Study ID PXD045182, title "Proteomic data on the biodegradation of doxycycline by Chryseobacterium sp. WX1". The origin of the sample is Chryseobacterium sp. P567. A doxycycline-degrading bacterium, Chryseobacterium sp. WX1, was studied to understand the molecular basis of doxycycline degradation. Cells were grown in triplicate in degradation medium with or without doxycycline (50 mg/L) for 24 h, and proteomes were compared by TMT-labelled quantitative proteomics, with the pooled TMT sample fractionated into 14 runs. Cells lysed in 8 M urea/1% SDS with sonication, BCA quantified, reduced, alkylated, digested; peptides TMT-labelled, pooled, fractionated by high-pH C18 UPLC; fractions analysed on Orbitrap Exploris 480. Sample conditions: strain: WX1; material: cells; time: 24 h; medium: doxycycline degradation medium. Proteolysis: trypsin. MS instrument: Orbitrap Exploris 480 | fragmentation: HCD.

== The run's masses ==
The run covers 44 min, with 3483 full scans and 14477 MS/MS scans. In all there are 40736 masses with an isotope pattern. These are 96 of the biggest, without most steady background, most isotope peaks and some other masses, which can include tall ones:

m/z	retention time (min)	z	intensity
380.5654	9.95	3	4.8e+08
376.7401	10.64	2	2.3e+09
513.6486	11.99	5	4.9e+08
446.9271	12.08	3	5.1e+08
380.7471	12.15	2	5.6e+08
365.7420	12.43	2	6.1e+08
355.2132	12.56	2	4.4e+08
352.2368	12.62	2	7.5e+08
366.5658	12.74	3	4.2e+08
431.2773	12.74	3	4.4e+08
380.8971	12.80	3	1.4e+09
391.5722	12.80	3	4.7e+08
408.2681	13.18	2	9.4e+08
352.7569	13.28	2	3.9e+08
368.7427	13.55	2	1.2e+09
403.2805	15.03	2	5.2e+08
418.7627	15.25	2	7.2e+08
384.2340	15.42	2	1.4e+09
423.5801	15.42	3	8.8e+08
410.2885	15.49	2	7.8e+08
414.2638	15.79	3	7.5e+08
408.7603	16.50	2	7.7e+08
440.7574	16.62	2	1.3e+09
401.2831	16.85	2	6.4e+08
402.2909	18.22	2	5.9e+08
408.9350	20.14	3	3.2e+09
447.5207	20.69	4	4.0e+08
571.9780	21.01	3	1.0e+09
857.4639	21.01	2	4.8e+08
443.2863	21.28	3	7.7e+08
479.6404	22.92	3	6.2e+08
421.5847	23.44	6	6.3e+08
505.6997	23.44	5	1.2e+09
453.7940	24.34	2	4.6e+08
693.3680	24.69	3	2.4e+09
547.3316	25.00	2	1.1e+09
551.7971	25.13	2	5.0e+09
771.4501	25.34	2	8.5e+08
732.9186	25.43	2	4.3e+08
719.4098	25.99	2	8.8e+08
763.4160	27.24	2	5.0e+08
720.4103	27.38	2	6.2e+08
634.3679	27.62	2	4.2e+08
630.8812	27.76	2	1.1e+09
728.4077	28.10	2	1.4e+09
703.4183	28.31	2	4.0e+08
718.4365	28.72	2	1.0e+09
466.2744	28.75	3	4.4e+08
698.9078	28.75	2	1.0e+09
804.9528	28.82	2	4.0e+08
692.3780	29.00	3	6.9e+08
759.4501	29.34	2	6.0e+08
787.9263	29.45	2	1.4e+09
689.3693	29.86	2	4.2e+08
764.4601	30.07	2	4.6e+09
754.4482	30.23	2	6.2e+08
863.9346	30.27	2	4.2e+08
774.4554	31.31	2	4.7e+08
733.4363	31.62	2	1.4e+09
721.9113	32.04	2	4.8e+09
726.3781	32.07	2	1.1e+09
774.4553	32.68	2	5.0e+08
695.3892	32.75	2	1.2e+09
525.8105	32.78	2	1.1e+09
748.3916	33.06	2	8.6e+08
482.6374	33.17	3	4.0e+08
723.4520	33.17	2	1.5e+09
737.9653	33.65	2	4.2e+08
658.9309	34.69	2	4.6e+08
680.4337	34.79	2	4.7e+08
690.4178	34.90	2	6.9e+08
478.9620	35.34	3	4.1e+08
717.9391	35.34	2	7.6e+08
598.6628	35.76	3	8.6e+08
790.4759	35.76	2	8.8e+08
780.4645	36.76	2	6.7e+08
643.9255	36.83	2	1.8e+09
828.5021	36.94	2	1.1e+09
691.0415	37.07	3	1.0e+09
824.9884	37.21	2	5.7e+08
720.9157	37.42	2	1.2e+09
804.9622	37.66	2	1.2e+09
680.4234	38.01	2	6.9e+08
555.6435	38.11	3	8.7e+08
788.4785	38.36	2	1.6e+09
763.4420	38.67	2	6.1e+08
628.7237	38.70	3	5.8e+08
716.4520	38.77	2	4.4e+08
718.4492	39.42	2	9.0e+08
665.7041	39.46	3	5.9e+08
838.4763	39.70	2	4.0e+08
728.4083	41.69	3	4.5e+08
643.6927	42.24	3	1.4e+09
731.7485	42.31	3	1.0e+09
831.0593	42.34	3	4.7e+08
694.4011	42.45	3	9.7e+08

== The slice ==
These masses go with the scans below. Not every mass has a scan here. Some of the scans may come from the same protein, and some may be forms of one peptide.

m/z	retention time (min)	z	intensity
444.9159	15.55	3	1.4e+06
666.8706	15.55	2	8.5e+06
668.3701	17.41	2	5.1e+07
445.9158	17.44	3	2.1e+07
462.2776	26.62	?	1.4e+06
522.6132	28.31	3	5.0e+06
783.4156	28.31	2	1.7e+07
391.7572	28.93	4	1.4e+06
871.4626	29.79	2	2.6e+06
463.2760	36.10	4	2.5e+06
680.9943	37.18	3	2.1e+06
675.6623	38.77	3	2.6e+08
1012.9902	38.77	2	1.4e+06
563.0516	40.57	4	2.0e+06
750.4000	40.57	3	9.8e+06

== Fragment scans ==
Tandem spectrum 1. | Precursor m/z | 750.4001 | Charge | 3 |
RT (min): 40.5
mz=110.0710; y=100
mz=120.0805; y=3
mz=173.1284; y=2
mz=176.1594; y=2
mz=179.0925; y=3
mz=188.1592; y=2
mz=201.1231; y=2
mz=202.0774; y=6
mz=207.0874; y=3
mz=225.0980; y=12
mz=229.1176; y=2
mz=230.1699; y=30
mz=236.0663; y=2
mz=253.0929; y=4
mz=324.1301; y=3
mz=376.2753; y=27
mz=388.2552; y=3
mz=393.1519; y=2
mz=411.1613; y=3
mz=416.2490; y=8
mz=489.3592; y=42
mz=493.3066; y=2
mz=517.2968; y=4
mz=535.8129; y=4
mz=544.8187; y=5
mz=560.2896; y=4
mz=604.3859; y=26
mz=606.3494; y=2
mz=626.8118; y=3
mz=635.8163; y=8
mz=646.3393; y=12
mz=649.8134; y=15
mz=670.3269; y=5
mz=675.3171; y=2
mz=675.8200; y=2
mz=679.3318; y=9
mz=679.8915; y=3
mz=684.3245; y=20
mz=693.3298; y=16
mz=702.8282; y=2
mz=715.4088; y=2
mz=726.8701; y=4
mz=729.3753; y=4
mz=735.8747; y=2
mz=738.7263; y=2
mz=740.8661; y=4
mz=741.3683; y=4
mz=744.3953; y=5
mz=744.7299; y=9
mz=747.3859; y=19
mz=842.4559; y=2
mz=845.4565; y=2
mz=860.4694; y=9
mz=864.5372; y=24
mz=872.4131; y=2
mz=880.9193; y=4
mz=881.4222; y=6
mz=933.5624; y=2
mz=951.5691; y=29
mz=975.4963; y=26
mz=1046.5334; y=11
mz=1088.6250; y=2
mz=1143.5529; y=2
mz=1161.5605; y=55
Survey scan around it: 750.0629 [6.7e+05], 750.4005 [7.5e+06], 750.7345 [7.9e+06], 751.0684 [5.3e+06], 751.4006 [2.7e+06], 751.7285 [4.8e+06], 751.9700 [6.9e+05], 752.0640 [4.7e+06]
Peptide: (tmt)-WTETIDADHSLFDLK(tmt)
Probability correct: 99%
Protein: Transport permease protein (EU348_17275, A0A411DR36, Chryseobacterium indologenes)
Ion assignments:
| m/z | ion |
|---|---|
| 376.2753 | y1 |
| 489.3592 | y2 |
| 604.3859 | y3 |
| 864.5372 | y5 |
| 951.5691 | y6 |
| 1088.6250 | y7 |
| 544.8187 | y7^2+ |
| 416.2490 | b1 |
| 517.2968 | b2 |
| 646.3393 | b3 |
| 747.3859 | b4 |
| 860.4694 | b5 |
| 975.4963 | b6 |
| 1046.5334 | b7 |
| 1161.5605 | b8 |
| 649.8134 | b9^2+ |
| 693.3298 | b10^2+ |
| 880.9193 | b13^2+ |
| 933.5624 | y6-18 |
| 535.8129 | y7-18^2+ |
| 729.3753 | b4-18 |
| 842.4559 | b5-18 |
| 1143.5529 | b8-18 |
| 684.3245 | b10-18^2+ |
| 740.8661 | b11-18^2+ |
| 388.2552 | a1 |
| 744.3953 | prec-18^3+ |
| 744.7299 | prec-17^3+ |
| 173.1284 | int(SL-28) |
| 201.1231 | int(SL) |
| 207.0874 | int(HS-18) |
| 225.0980 | int(HS) |
| 229.1176 | int(ID) |
| 253.0929 | int(DH) |
| 324.1301 | int(ADH) |
| 411.1613 | int(ADHS) |
| 110.0710 | imm. H |
| 120.0805 | imm. F |
| 230.1699 | cleaved tag |
| 741.3683 | b11-18^2+ iso1 |
| 881.4222 | b13^2+ iso1 |

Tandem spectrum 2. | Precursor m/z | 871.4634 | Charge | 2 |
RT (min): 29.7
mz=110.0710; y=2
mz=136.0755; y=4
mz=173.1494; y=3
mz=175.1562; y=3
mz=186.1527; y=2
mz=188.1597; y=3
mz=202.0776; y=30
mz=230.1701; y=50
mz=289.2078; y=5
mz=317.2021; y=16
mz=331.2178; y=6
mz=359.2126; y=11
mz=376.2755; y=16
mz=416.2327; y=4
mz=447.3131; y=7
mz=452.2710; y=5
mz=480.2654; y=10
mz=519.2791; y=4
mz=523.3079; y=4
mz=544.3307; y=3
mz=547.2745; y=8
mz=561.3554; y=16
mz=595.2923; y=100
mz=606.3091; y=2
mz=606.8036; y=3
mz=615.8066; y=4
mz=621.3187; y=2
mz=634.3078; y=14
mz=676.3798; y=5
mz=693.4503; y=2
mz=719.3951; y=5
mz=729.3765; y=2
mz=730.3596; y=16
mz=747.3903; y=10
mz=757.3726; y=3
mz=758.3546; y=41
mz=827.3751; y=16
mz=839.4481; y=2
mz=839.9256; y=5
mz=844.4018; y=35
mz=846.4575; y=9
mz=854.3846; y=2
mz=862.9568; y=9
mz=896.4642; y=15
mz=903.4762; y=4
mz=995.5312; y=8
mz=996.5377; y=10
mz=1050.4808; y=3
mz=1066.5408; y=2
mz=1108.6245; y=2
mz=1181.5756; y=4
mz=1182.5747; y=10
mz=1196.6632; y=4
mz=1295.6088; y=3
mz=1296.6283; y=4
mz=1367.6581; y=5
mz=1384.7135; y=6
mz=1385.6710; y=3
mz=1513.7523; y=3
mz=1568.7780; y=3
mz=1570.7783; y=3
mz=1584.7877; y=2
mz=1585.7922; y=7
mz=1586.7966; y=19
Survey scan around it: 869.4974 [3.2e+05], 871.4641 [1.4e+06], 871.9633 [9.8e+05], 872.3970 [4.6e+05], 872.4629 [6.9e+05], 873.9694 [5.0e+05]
Peptide: (tmt)-EGMSIVGYDNAK(tmt)
Probability correct: 99%
Protein: DUF1579 domain-containing protein (EU348_19245, A0A411DS50, Chryseobacterium indologenes)
Ion assignments:
| m/z | ion |
|---|---|
| 376.2755 | y1 |
| 447.3131 | y2 |
| 561.3554 | y3 |
| 676.3798 | y4 |
| 839.4481 | y5 |
| 896.4642 | y6 |
| 995.5312 | y7 |
| 1108.6245 | y8 |
| 359.2126 | b1 |
| 416.2327 | b2 |
| 547.2745 | b3 |
| 634.3078 | b4 |
| 747.3903 | b5 |
| 846.4575 | b6 |
| 903.4762 | b7 |
| 1066.5408 | b8 |
| 1181.5756 | b9 |
| 1295.6088 | b10 |
| 544.3307 | y3-17 |
| 729.3765 | b5-18 |
| 331.2178 | a1 |
| 519.2791 | a3 |
| 606.3091 | a4 |
| 719.3951 | a5 |
| 862.9568 | prec-17^2+ |
| 136.0755 | imm. Y |
| 230.1701 | cleaved tag |
| 996.5377 | y7 iso1 |

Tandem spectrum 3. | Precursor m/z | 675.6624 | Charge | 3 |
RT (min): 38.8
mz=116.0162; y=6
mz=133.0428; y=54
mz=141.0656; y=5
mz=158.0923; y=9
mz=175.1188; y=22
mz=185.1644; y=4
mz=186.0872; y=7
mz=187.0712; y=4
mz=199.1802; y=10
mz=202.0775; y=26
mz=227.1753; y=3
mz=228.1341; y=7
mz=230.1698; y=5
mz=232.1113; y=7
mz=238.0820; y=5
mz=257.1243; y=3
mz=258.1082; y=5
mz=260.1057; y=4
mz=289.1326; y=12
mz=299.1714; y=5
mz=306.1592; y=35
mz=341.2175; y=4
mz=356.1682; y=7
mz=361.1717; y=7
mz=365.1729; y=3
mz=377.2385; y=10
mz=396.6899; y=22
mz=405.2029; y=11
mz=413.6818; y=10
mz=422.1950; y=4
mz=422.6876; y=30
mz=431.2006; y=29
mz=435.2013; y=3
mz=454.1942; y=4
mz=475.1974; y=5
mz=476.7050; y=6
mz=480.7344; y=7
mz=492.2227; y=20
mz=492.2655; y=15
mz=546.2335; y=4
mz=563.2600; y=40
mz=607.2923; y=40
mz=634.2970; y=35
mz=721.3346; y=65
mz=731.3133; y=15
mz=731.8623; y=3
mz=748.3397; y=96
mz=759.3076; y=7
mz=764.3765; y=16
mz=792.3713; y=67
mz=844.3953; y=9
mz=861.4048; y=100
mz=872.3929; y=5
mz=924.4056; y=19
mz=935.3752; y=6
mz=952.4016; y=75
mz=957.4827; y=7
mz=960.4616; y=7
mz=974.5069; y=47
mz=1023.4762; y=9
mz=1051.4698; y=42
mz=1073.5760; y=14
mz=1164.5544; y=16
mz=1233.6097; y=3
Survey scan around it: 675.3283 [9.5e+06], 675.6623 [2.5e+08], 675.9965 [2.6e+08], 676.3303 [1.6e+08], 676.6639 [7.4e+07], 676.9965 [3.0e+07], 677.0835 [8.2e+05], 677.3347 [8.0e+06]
Peptide: (tmt)-FDDNAC(cam)VLLNAAGEMR
Probability correct: 99%
Protein: Large ribosomal subunit protein uL14 (rplN, A0A1Z3W7C2, Chryseobacterium indologenes)
Ion assignments:
| m/z | ion |
|---|---|
| 175.1188 | y1 |
| 306.1592 | y2 |
| 435.2013 | y3 |
| 492.2227 | y4 |
| 563.2600 | y5 |
| 634.2970 | y6 |
| 748.3397 | y7 |
| 974.5069 | y9 |
| 1073.5760 | y10 |
| 1233.6097 | y11 |
| 377.2385 | b1 |
| 492.2655 | b2 |
| 607.2923 | b3 |
| 721.3346 | b4 |
| 792.3713 | b5 |
| 952.4016 | b6 |
| 1051.4698 | b7 |
| 1164.5544 | b8 |
| 158.0923 | y1-17 |
| 289.1326 | y2-17 |
| 475.1974 | y4-17 |
| 546.2335 | y5-17 |
| 731.3133 | y7-17 |
| 844.3953 | y8-17 |
| 957.4827 | y9-17 |
| 935.3752 | b6-17 |
| 764.3765 | a5 |
| 924.4056 | a6 |
| 1023.4762 | a7 |
| 186.0872 | int(NA) |
| 187.0712 | int(GE) |
| 199.1802 | int(LL-28) |
| 227.1753 | int(LL) |
| 228.1341 | int(LN) |
| 232.1113 | int(C(cam)V-28) |
| 257.1243 | int(NAA) |
| 258.1082 | int(AGE) |
| 260.1057 | int(C(cam)V) |
| 299.1714 | int(LNA) |
| 341.2175 | int(LLN) |
| 133.0428 | imm. C(cam) |
| 230.1698 | cleaved tag |

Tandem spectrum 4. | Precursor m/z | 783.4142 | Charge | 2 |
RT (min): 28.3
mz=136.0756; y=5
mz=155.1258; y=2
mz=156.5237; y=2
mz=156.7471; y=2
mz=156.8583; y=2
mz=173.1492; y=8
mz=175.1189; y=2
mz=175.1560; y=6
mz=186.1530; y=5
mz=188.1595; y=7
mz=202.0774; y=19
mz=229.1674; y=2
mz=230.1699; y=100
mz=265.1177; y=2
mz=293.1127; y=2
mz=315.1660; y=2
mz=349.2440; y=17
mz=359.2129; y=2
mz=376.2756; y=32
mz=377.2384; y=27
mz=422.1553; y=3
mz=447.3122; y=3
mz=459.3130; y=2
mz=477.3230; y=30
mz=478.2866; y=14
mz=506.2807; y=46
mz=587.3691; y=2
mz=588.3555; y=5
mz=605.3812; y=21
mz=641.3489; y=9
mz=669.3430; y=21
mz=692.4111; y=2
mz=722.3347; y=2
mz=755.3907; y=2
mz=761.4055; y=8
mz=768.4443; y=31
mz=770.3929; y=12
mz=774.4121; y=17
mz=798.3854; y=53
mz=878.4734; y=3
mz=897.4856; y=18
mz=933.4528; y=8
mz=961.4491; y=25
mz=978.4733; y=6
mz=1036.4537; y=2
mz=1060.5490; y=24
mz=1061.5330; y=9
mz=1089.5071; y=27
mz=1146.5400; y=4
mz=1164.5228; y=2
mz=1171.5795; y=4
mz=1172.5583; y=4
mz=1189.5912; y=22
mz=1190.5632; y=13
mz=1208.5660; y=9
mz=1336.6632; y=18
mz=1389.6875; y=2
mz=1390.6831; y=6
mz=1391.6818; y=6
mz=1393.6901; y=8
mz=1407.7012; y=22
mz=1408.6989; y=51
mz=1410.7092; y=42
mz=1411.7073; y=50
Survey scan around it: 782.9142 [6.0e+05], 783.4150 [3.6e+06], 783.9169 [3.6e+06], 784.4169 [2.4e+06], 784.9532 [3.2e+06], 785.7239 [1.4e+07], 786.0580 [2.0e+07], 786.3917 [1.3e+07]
Peptide: (tmt)-FEYEYQTK(tmt)
Probability correct: 99%
Protein: Nuclear transport factor 2 family protein (EU348_14720, A0A411DPW7, Chryseobacterium indologenes)
Ion assignments:
| m/z | ion |
|---|---|
| 376.2756 | y1 |
| 477.3230 | y2 |
| 605.3812 | y3 |
| 768.4443 | y4 |
| 897.4856 | y5 |
| 1060.5490 | y6 |
| 1189.5912 | y7 |
| 377.2384 | b1 |
| 506.2807 | b2 |
| 669.3430 | b3 |
| 798.3854 | b4 |
| 961.4491 | b5 |
| 1089.5071 | b6 |
| 1190.5632 | b7 |
| 459.3130 | y2-18 |
| 587.3691 | y3-18 |
| 588.3555 | y3-17 |
| 1171.5795 | y7-18 |
| 349.2440 | a1 |
| 478.2866 | a2 |
| 641.3489 | a3 |
| 770.3929 | a4 |
| 933.4528 | a5 |
| 774.4121 | prec-18^2+ |
| 265.1177 | int(EY-28) |
| 293.1127 | int(EY) |
| 422.1553 | int(EYE) |
| 136.0756 | imm. Y |
| 230.1699 | cleaved tag |

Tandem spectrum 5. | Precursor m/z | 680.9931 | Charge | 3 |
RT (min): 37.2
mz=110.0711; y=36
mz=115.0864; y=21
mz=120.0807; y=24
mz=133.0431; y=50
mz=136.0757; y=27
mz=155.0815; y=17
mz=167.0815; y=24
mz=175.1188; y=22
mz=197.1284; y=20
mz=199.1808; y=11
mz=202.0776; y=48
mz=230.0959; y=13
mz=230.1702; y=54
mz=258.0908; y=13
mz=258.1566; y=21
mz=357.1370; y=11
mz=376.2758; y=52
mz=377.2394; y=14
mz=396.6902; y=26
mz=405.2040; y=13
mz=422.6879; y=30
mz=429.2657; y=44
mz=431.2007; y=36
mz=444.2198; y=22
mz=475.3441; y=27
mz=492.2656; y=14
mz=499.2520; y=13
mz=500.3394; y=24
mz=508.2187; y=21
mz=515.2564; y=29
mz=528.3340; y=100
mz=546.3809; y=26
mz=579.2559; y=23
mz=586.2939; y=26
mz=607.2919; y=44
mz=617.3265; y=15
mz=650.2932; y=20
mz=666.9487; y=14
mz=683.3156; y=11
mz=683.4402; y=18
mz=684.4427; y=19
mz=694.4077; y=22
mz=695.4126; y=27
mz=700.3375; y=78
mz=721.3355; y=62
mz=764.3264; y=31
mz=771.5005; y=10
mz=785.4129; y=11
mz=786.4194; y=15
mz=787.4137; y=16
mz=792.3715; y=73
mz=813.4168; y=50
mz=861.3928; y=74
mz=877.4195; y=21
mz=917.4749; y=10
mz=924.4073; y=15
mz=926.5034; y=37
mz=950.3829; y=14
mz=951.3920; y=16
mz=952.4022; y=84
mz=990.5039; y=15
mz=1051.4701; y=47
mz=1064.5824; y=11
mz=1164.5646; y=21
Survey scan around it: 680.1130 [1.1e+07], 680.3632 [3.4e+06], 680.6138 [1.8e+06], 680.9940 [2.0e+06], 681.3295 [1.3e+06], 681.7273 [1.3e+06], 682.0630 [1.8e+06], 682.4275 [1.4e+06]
Against scan 3, this peptide measures about 15.99 Da heavier. The peaks in common include scan 3's b2, b3, b4, b5, b6, b7, b8 and y1. Shifted by that mass: that scan's y4 to 508.2187, y5 to 579.2559, y6 to 650.2932, y9 to 990.5039.
Peptide: (tmt)-FDDNAC(cam)VLLNAAGEM(ox)R
Probability correct: 99%
Protein: Large ribosomal subunit protein uL14 (rplN, A0A1Z3W7C2, Chryseobacterium indologenes)
Ion assignments:
| m/z | ion |
|---|---|
| 175.1188 | y1 |
| 508.2187 | y4 |
| 579.2559 | y5 |
| 650.2932 | y6 |
| 877.4195 | y8 |
| 990.5039 | y9 |
| 377.2394 | b1 |
| 492.2656 | b2 |
| 607.2919 | b3 |
| 721.3355 | b4 |
| 792.3715 | b5 |
| 952.4022 | b6 |
| 1051.4701 | b7 |
| 1164.5646 | b8 |
| 258.1566 | y2-64 |
| 444.2198 | y4-64 |
| 515.2564 | y5-64 |
| 586.2939 | y6-64 |
| 700.3375 | y7-64 |
| 813.4168 | y8-64 |
| 926.5034 | y9-64 |
| 924.4073 | a6 |
| 120.0807 | imm. F |
| 133.0431 | imm. C(cam) |
| 230.1702 | cleaved tag |

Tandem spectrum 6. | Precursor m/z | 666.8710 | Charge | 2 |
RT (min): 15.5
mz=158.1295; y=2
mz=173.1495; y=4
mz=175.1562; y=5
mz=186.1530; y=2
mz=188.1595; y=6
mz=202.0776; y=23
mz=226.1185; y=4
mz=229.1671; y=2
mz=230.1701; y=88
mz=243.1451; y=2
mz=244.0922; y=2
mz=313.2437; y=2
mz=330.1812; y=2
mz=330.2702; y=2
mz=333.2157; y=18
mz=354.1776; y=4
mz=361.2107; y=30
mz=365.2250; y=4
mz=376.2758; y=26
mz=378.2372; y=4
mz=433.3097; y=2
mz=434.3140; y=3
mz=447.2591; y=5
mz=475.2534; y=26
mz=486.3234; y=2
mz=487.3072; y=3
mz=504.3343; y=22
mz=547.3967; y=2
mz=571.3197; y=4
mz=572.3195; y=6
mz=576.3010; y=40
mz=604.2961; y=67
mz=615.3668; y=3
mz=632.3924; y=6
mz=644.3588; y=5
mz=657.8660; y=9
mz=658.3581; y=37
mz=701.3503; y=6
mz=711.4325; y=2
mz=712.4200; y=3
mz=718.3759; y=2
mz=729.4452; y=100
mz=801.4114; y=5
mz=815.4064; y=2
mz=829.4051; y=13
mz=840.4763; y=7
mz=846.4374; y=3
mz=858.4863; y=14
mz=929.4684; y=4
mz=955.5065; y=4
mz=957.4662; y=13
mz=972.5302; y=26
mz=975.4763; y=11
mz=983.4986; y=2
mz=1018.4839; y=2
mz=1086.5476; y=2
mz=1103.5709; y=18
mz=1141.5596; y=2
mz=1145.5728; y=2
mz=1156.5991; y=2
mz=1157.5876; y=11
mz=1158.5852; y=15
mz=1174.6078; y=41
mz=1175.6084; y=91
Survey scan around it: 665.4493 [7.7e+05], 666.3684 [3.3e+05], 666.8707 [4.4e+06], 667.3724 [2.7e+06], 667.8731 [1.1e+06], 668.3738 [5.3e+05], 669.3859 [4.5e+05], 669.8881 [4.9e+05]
Peptide: (tmt)-MNEPQQK(tmt)
Probability correct: 99%
Protein: Transport permease protein (EU348_17275, A0A411DR36, Chryseobacterium indologenes)
Ion assignments:
| m/z | ion |
|---|---|
| 376.2758 | y1 |
| 504.3343 | y2 |
| 632.3924 | y3 |
| 729.4452 | y4 |
| 365.2250 | y4^2+ |
| 858.4863 | y5 |
| 972.5302 | y6 |
| 361.2107 | b1 |
| 475.2534 | b2 |
| 604.2961 | b3 |
| 701.3503 | b4 |
| 829.4051 | b5 |
| 957.4662 | b6 |
| 486.3234 | y2-18 |
| 487.3072 | y2-17 |
| 615.3668 | y3-17 |
| 711.4325 | y4-18 |
| 712.4200 | y4-17 |
| 840.4763 | y5-18 |
| 955.5065 | y6-17 |
| 333.2157 | a1 |
| 447.2591 | a2 |
| 576.3010 | a3 |
| 801.4114 | a5 |
| 929.4684 | a6 |
| 657.8660 | prec-18^2+ |
| 658.3581 | prec-17^2+ |
| 226.1185 | int(PQ) |
| 244.0922 | int(NE) |
| 354.1776 | int(PQQ) |
| 230.1701 | cleaved tag |

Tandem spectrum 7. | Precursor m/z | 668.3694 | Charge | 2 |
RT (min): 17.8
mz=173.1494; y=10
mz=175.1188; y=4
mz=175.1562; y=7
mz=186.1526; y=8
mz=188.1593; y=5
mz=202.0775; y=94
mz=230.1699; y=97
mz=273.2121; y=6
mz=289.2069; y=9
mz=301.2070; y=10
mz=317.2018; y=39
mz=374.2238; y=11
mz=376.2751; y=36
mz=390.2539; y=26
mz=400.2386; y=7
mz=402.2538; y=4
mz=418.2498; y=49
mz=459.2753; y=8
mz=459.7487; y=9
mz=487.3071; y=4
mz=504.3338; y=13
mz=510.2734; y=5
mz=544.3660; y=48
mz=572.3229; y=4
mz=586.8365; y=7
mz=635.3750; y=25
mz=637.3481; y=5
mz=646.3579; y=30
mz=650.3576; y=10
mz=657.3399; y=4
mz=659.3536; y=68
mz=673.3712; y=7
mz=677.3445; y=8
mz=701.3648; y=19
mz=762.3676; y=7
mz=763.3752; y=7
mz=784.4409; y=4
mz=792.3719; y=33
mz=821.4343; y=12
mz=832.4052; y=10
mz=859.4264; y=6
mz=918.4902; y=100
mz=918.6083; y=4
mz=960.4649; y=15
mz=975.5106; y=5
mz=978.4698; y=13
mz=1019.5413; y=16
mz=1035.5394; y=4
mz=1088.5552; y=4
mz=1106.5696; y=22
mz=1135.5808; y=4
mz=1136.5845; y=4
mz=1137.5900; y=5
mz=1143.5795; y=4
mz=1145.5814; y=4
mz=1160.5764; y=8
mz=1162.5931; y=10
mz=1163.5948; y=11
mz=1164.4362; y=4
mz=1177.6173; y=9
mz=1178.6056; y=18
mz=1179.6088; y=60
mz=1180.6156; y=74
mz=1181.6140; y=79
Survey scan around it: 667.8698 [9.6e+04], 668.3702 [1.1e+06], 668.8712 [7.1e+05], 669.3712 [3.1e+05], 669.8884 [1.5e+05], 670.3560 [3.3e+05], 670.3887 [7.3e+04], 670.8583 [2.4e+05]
Peptide: (tmt)-STPGEMQK(tmt)
Probability correct: 99%
Protein: DUF1579 domain-containing protein (EU348_19245, A0A411DS50, Chryseobacterium indologenes)
Ion assignments:
| m/z | ion |
|---|---|
| 376.2751 | y1 |
| 504.3338 | y2 |
| 635.3750 | y3 |
| 821.4343 | y5 |
| 918.4902 | y6 |
| 459.7487 | y6^2+ |
| 1019.5413 | y7 |
| 510.2734 | y7^2+ |
| 317.2018 | b1 |
| 418.2498 | b2 |
| 572.3229 | b4 |
| 701.3648 | b5 |
| 832.4052 | b6 |
| 960.4649 | b7 |
| 400.2386 | b2-18 |
| 289.2069 | a1 |
| 390.2539 | a2 |
| 487.3071 | a3 |
| 673.3712 | a5 |
| 230.1699 | cleaved tag |

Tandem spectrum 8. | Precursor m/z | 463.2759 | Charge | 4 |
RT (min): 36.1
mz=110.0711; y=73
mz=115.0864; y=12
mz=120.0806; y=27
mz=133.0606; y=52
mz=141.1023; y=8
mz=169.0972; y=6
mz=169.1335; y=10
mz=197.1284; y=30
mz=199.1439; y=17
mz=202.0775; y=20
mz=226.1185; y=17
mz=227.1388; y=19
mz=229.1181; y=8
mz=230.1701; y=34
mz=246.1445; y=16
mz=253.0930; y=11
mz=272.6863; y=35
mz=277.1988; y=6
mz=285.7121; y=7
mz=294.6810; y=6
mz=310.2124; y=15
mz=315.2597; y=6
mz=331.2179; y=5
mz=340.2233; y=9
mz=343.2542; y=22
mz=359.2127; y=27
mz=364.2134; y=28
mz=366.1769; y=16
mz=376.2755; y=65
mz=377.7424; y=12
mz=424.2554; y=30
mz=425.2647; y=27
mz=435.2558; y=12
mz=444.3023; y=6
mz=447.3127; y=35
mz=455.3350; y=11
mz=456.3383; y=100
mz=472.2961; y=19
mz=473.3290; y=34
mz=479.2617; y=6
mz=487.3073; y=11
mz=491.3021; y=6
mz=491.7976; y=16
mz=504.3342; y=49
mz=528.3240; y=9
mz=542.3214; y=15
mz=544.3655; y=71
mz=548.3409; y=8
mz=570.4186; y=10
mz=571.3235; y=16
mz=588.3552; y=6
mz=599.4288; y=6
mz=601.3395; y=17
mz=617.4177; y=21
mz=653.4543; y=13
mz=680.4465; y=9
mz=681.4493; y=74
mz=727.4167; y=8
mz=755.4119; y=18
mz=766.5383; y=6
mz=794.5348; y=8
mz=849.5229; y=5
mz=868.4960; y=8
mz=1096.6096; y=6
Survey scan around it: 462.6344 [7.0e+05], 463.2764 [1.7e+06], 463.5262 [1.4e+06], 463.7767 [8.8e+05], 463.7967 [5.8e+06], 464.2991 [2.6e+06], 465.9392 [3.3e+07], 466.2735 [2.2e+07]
Peptide: (tmt)-EIET(-h2o)AIIDHIQK(tmt)
Probability correct: 85%
Protein: DUF1016 domain-containing protein (EG352_19625, A0A5R9PTP1, Chryseobacterium indologenes)
Ion assignments:
| m/z | ion |
|---|---|
| 376.2755 | y1 |
| 504.3342 | y2 |
| 617.4177 | y3 |
| 377.7424 | y4^2+ |
| 435.2558 | y5^2+ |
| 491.7976 | y6^2+ |
| 548.3409 | y7^2+ |
| 359.2127 | b1 |
| 472.2961 | b2 |
| 601.3395 | b3 |
| 755.4119 | b5 |
| 868.4960 | b6 |
| 1096.6096 | b8 |
| 487.3073 | y2-17 |
| 331.2179 | a1 |
| 444.3023 | a2 |
| 727.4167 | a5 |
| 366.1769 | int(IDH) |
| 479.2617 | int(IIDH) |
| 110.0711 | imm. H |
| 230.1701 | cleaved tag |

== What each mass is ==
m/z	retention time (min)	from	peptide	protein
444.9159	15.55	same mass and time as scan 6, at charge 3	(tmt)-MNEPQQK(tmt)	Transport permease protein (A0A411DR36)
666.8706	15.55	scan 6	(tmt)-MNEPQQK(tmt)	Transport permease protein (A0A411DR36)
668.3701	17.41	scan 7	(tmt)-STPGEMQK(tmt)	DUF1579 domain-containing protein (A0A411DS50)
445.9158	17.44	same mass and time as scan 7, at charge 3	(tmt)-STPGEMQK(tmt)	DUF1579 domain-containing protein (A0A411DS50)
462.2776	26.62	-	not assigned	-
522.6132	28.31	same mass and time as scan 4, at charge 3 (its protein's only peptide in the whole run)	(tmt)-FEYEYQTK(tmt)	Nuclear transport factor 2 family protein (A0A411DPW7) (rests on one peptide)
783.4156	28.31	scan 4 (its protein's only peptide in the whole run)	(tmt)-FEYEYQTK(tmt)	Nuclear transport factor 2 family protein (A0A411DPW7) (rests on one peptide)
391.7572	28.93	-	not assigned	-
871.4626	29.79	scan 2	(tmt)-EGMSIVGYDNAK(tmt)	DUF1579 domain-containing protein (A0A411DS50)
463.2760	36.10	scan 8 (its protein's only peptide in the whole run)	(tmt)-EIET(-h2o)AIIDHIQK(tmt)	DUF1016 domain-containing protein (A0A5R9PTP1) (rests on one peptide)
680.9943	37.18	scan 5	(tmt)-FDDNAC(cam)VLLNAAGEM(ox)R	rplN
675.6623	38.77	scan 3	(tmt)-FDDNAC(cam)VLLNAAGEMR	rplN
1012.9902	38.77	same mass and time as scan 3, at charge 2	(tmt)-FDDNAC(cam)VLLNAAGEMR	rplN
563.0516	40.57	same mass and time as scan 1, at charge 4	(tmt)-WTETIDADHSLFDLK(tmt)	Transport permease protein (A0A411DR36)
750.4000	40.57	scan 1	(tmt)-WTETIDADHSLFDLK(tmt)	Transport permease protein (A0A411DR36)

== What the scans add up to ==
- Scans 1 and 6: 2 peptides of Transport permease protein (EU348_17275, A0A411DR36, Chryseobacterium indologenes). These scans cover residues 1-22 of its 282 residues.
- Scans 2 and 7: 2 peptides of DUF1579 domain-containing protein (EU348_19245, A0A411DS50, Chryseobacterium indologenes). These scans cover residues 55-62 and 117-128 of its 213 residues.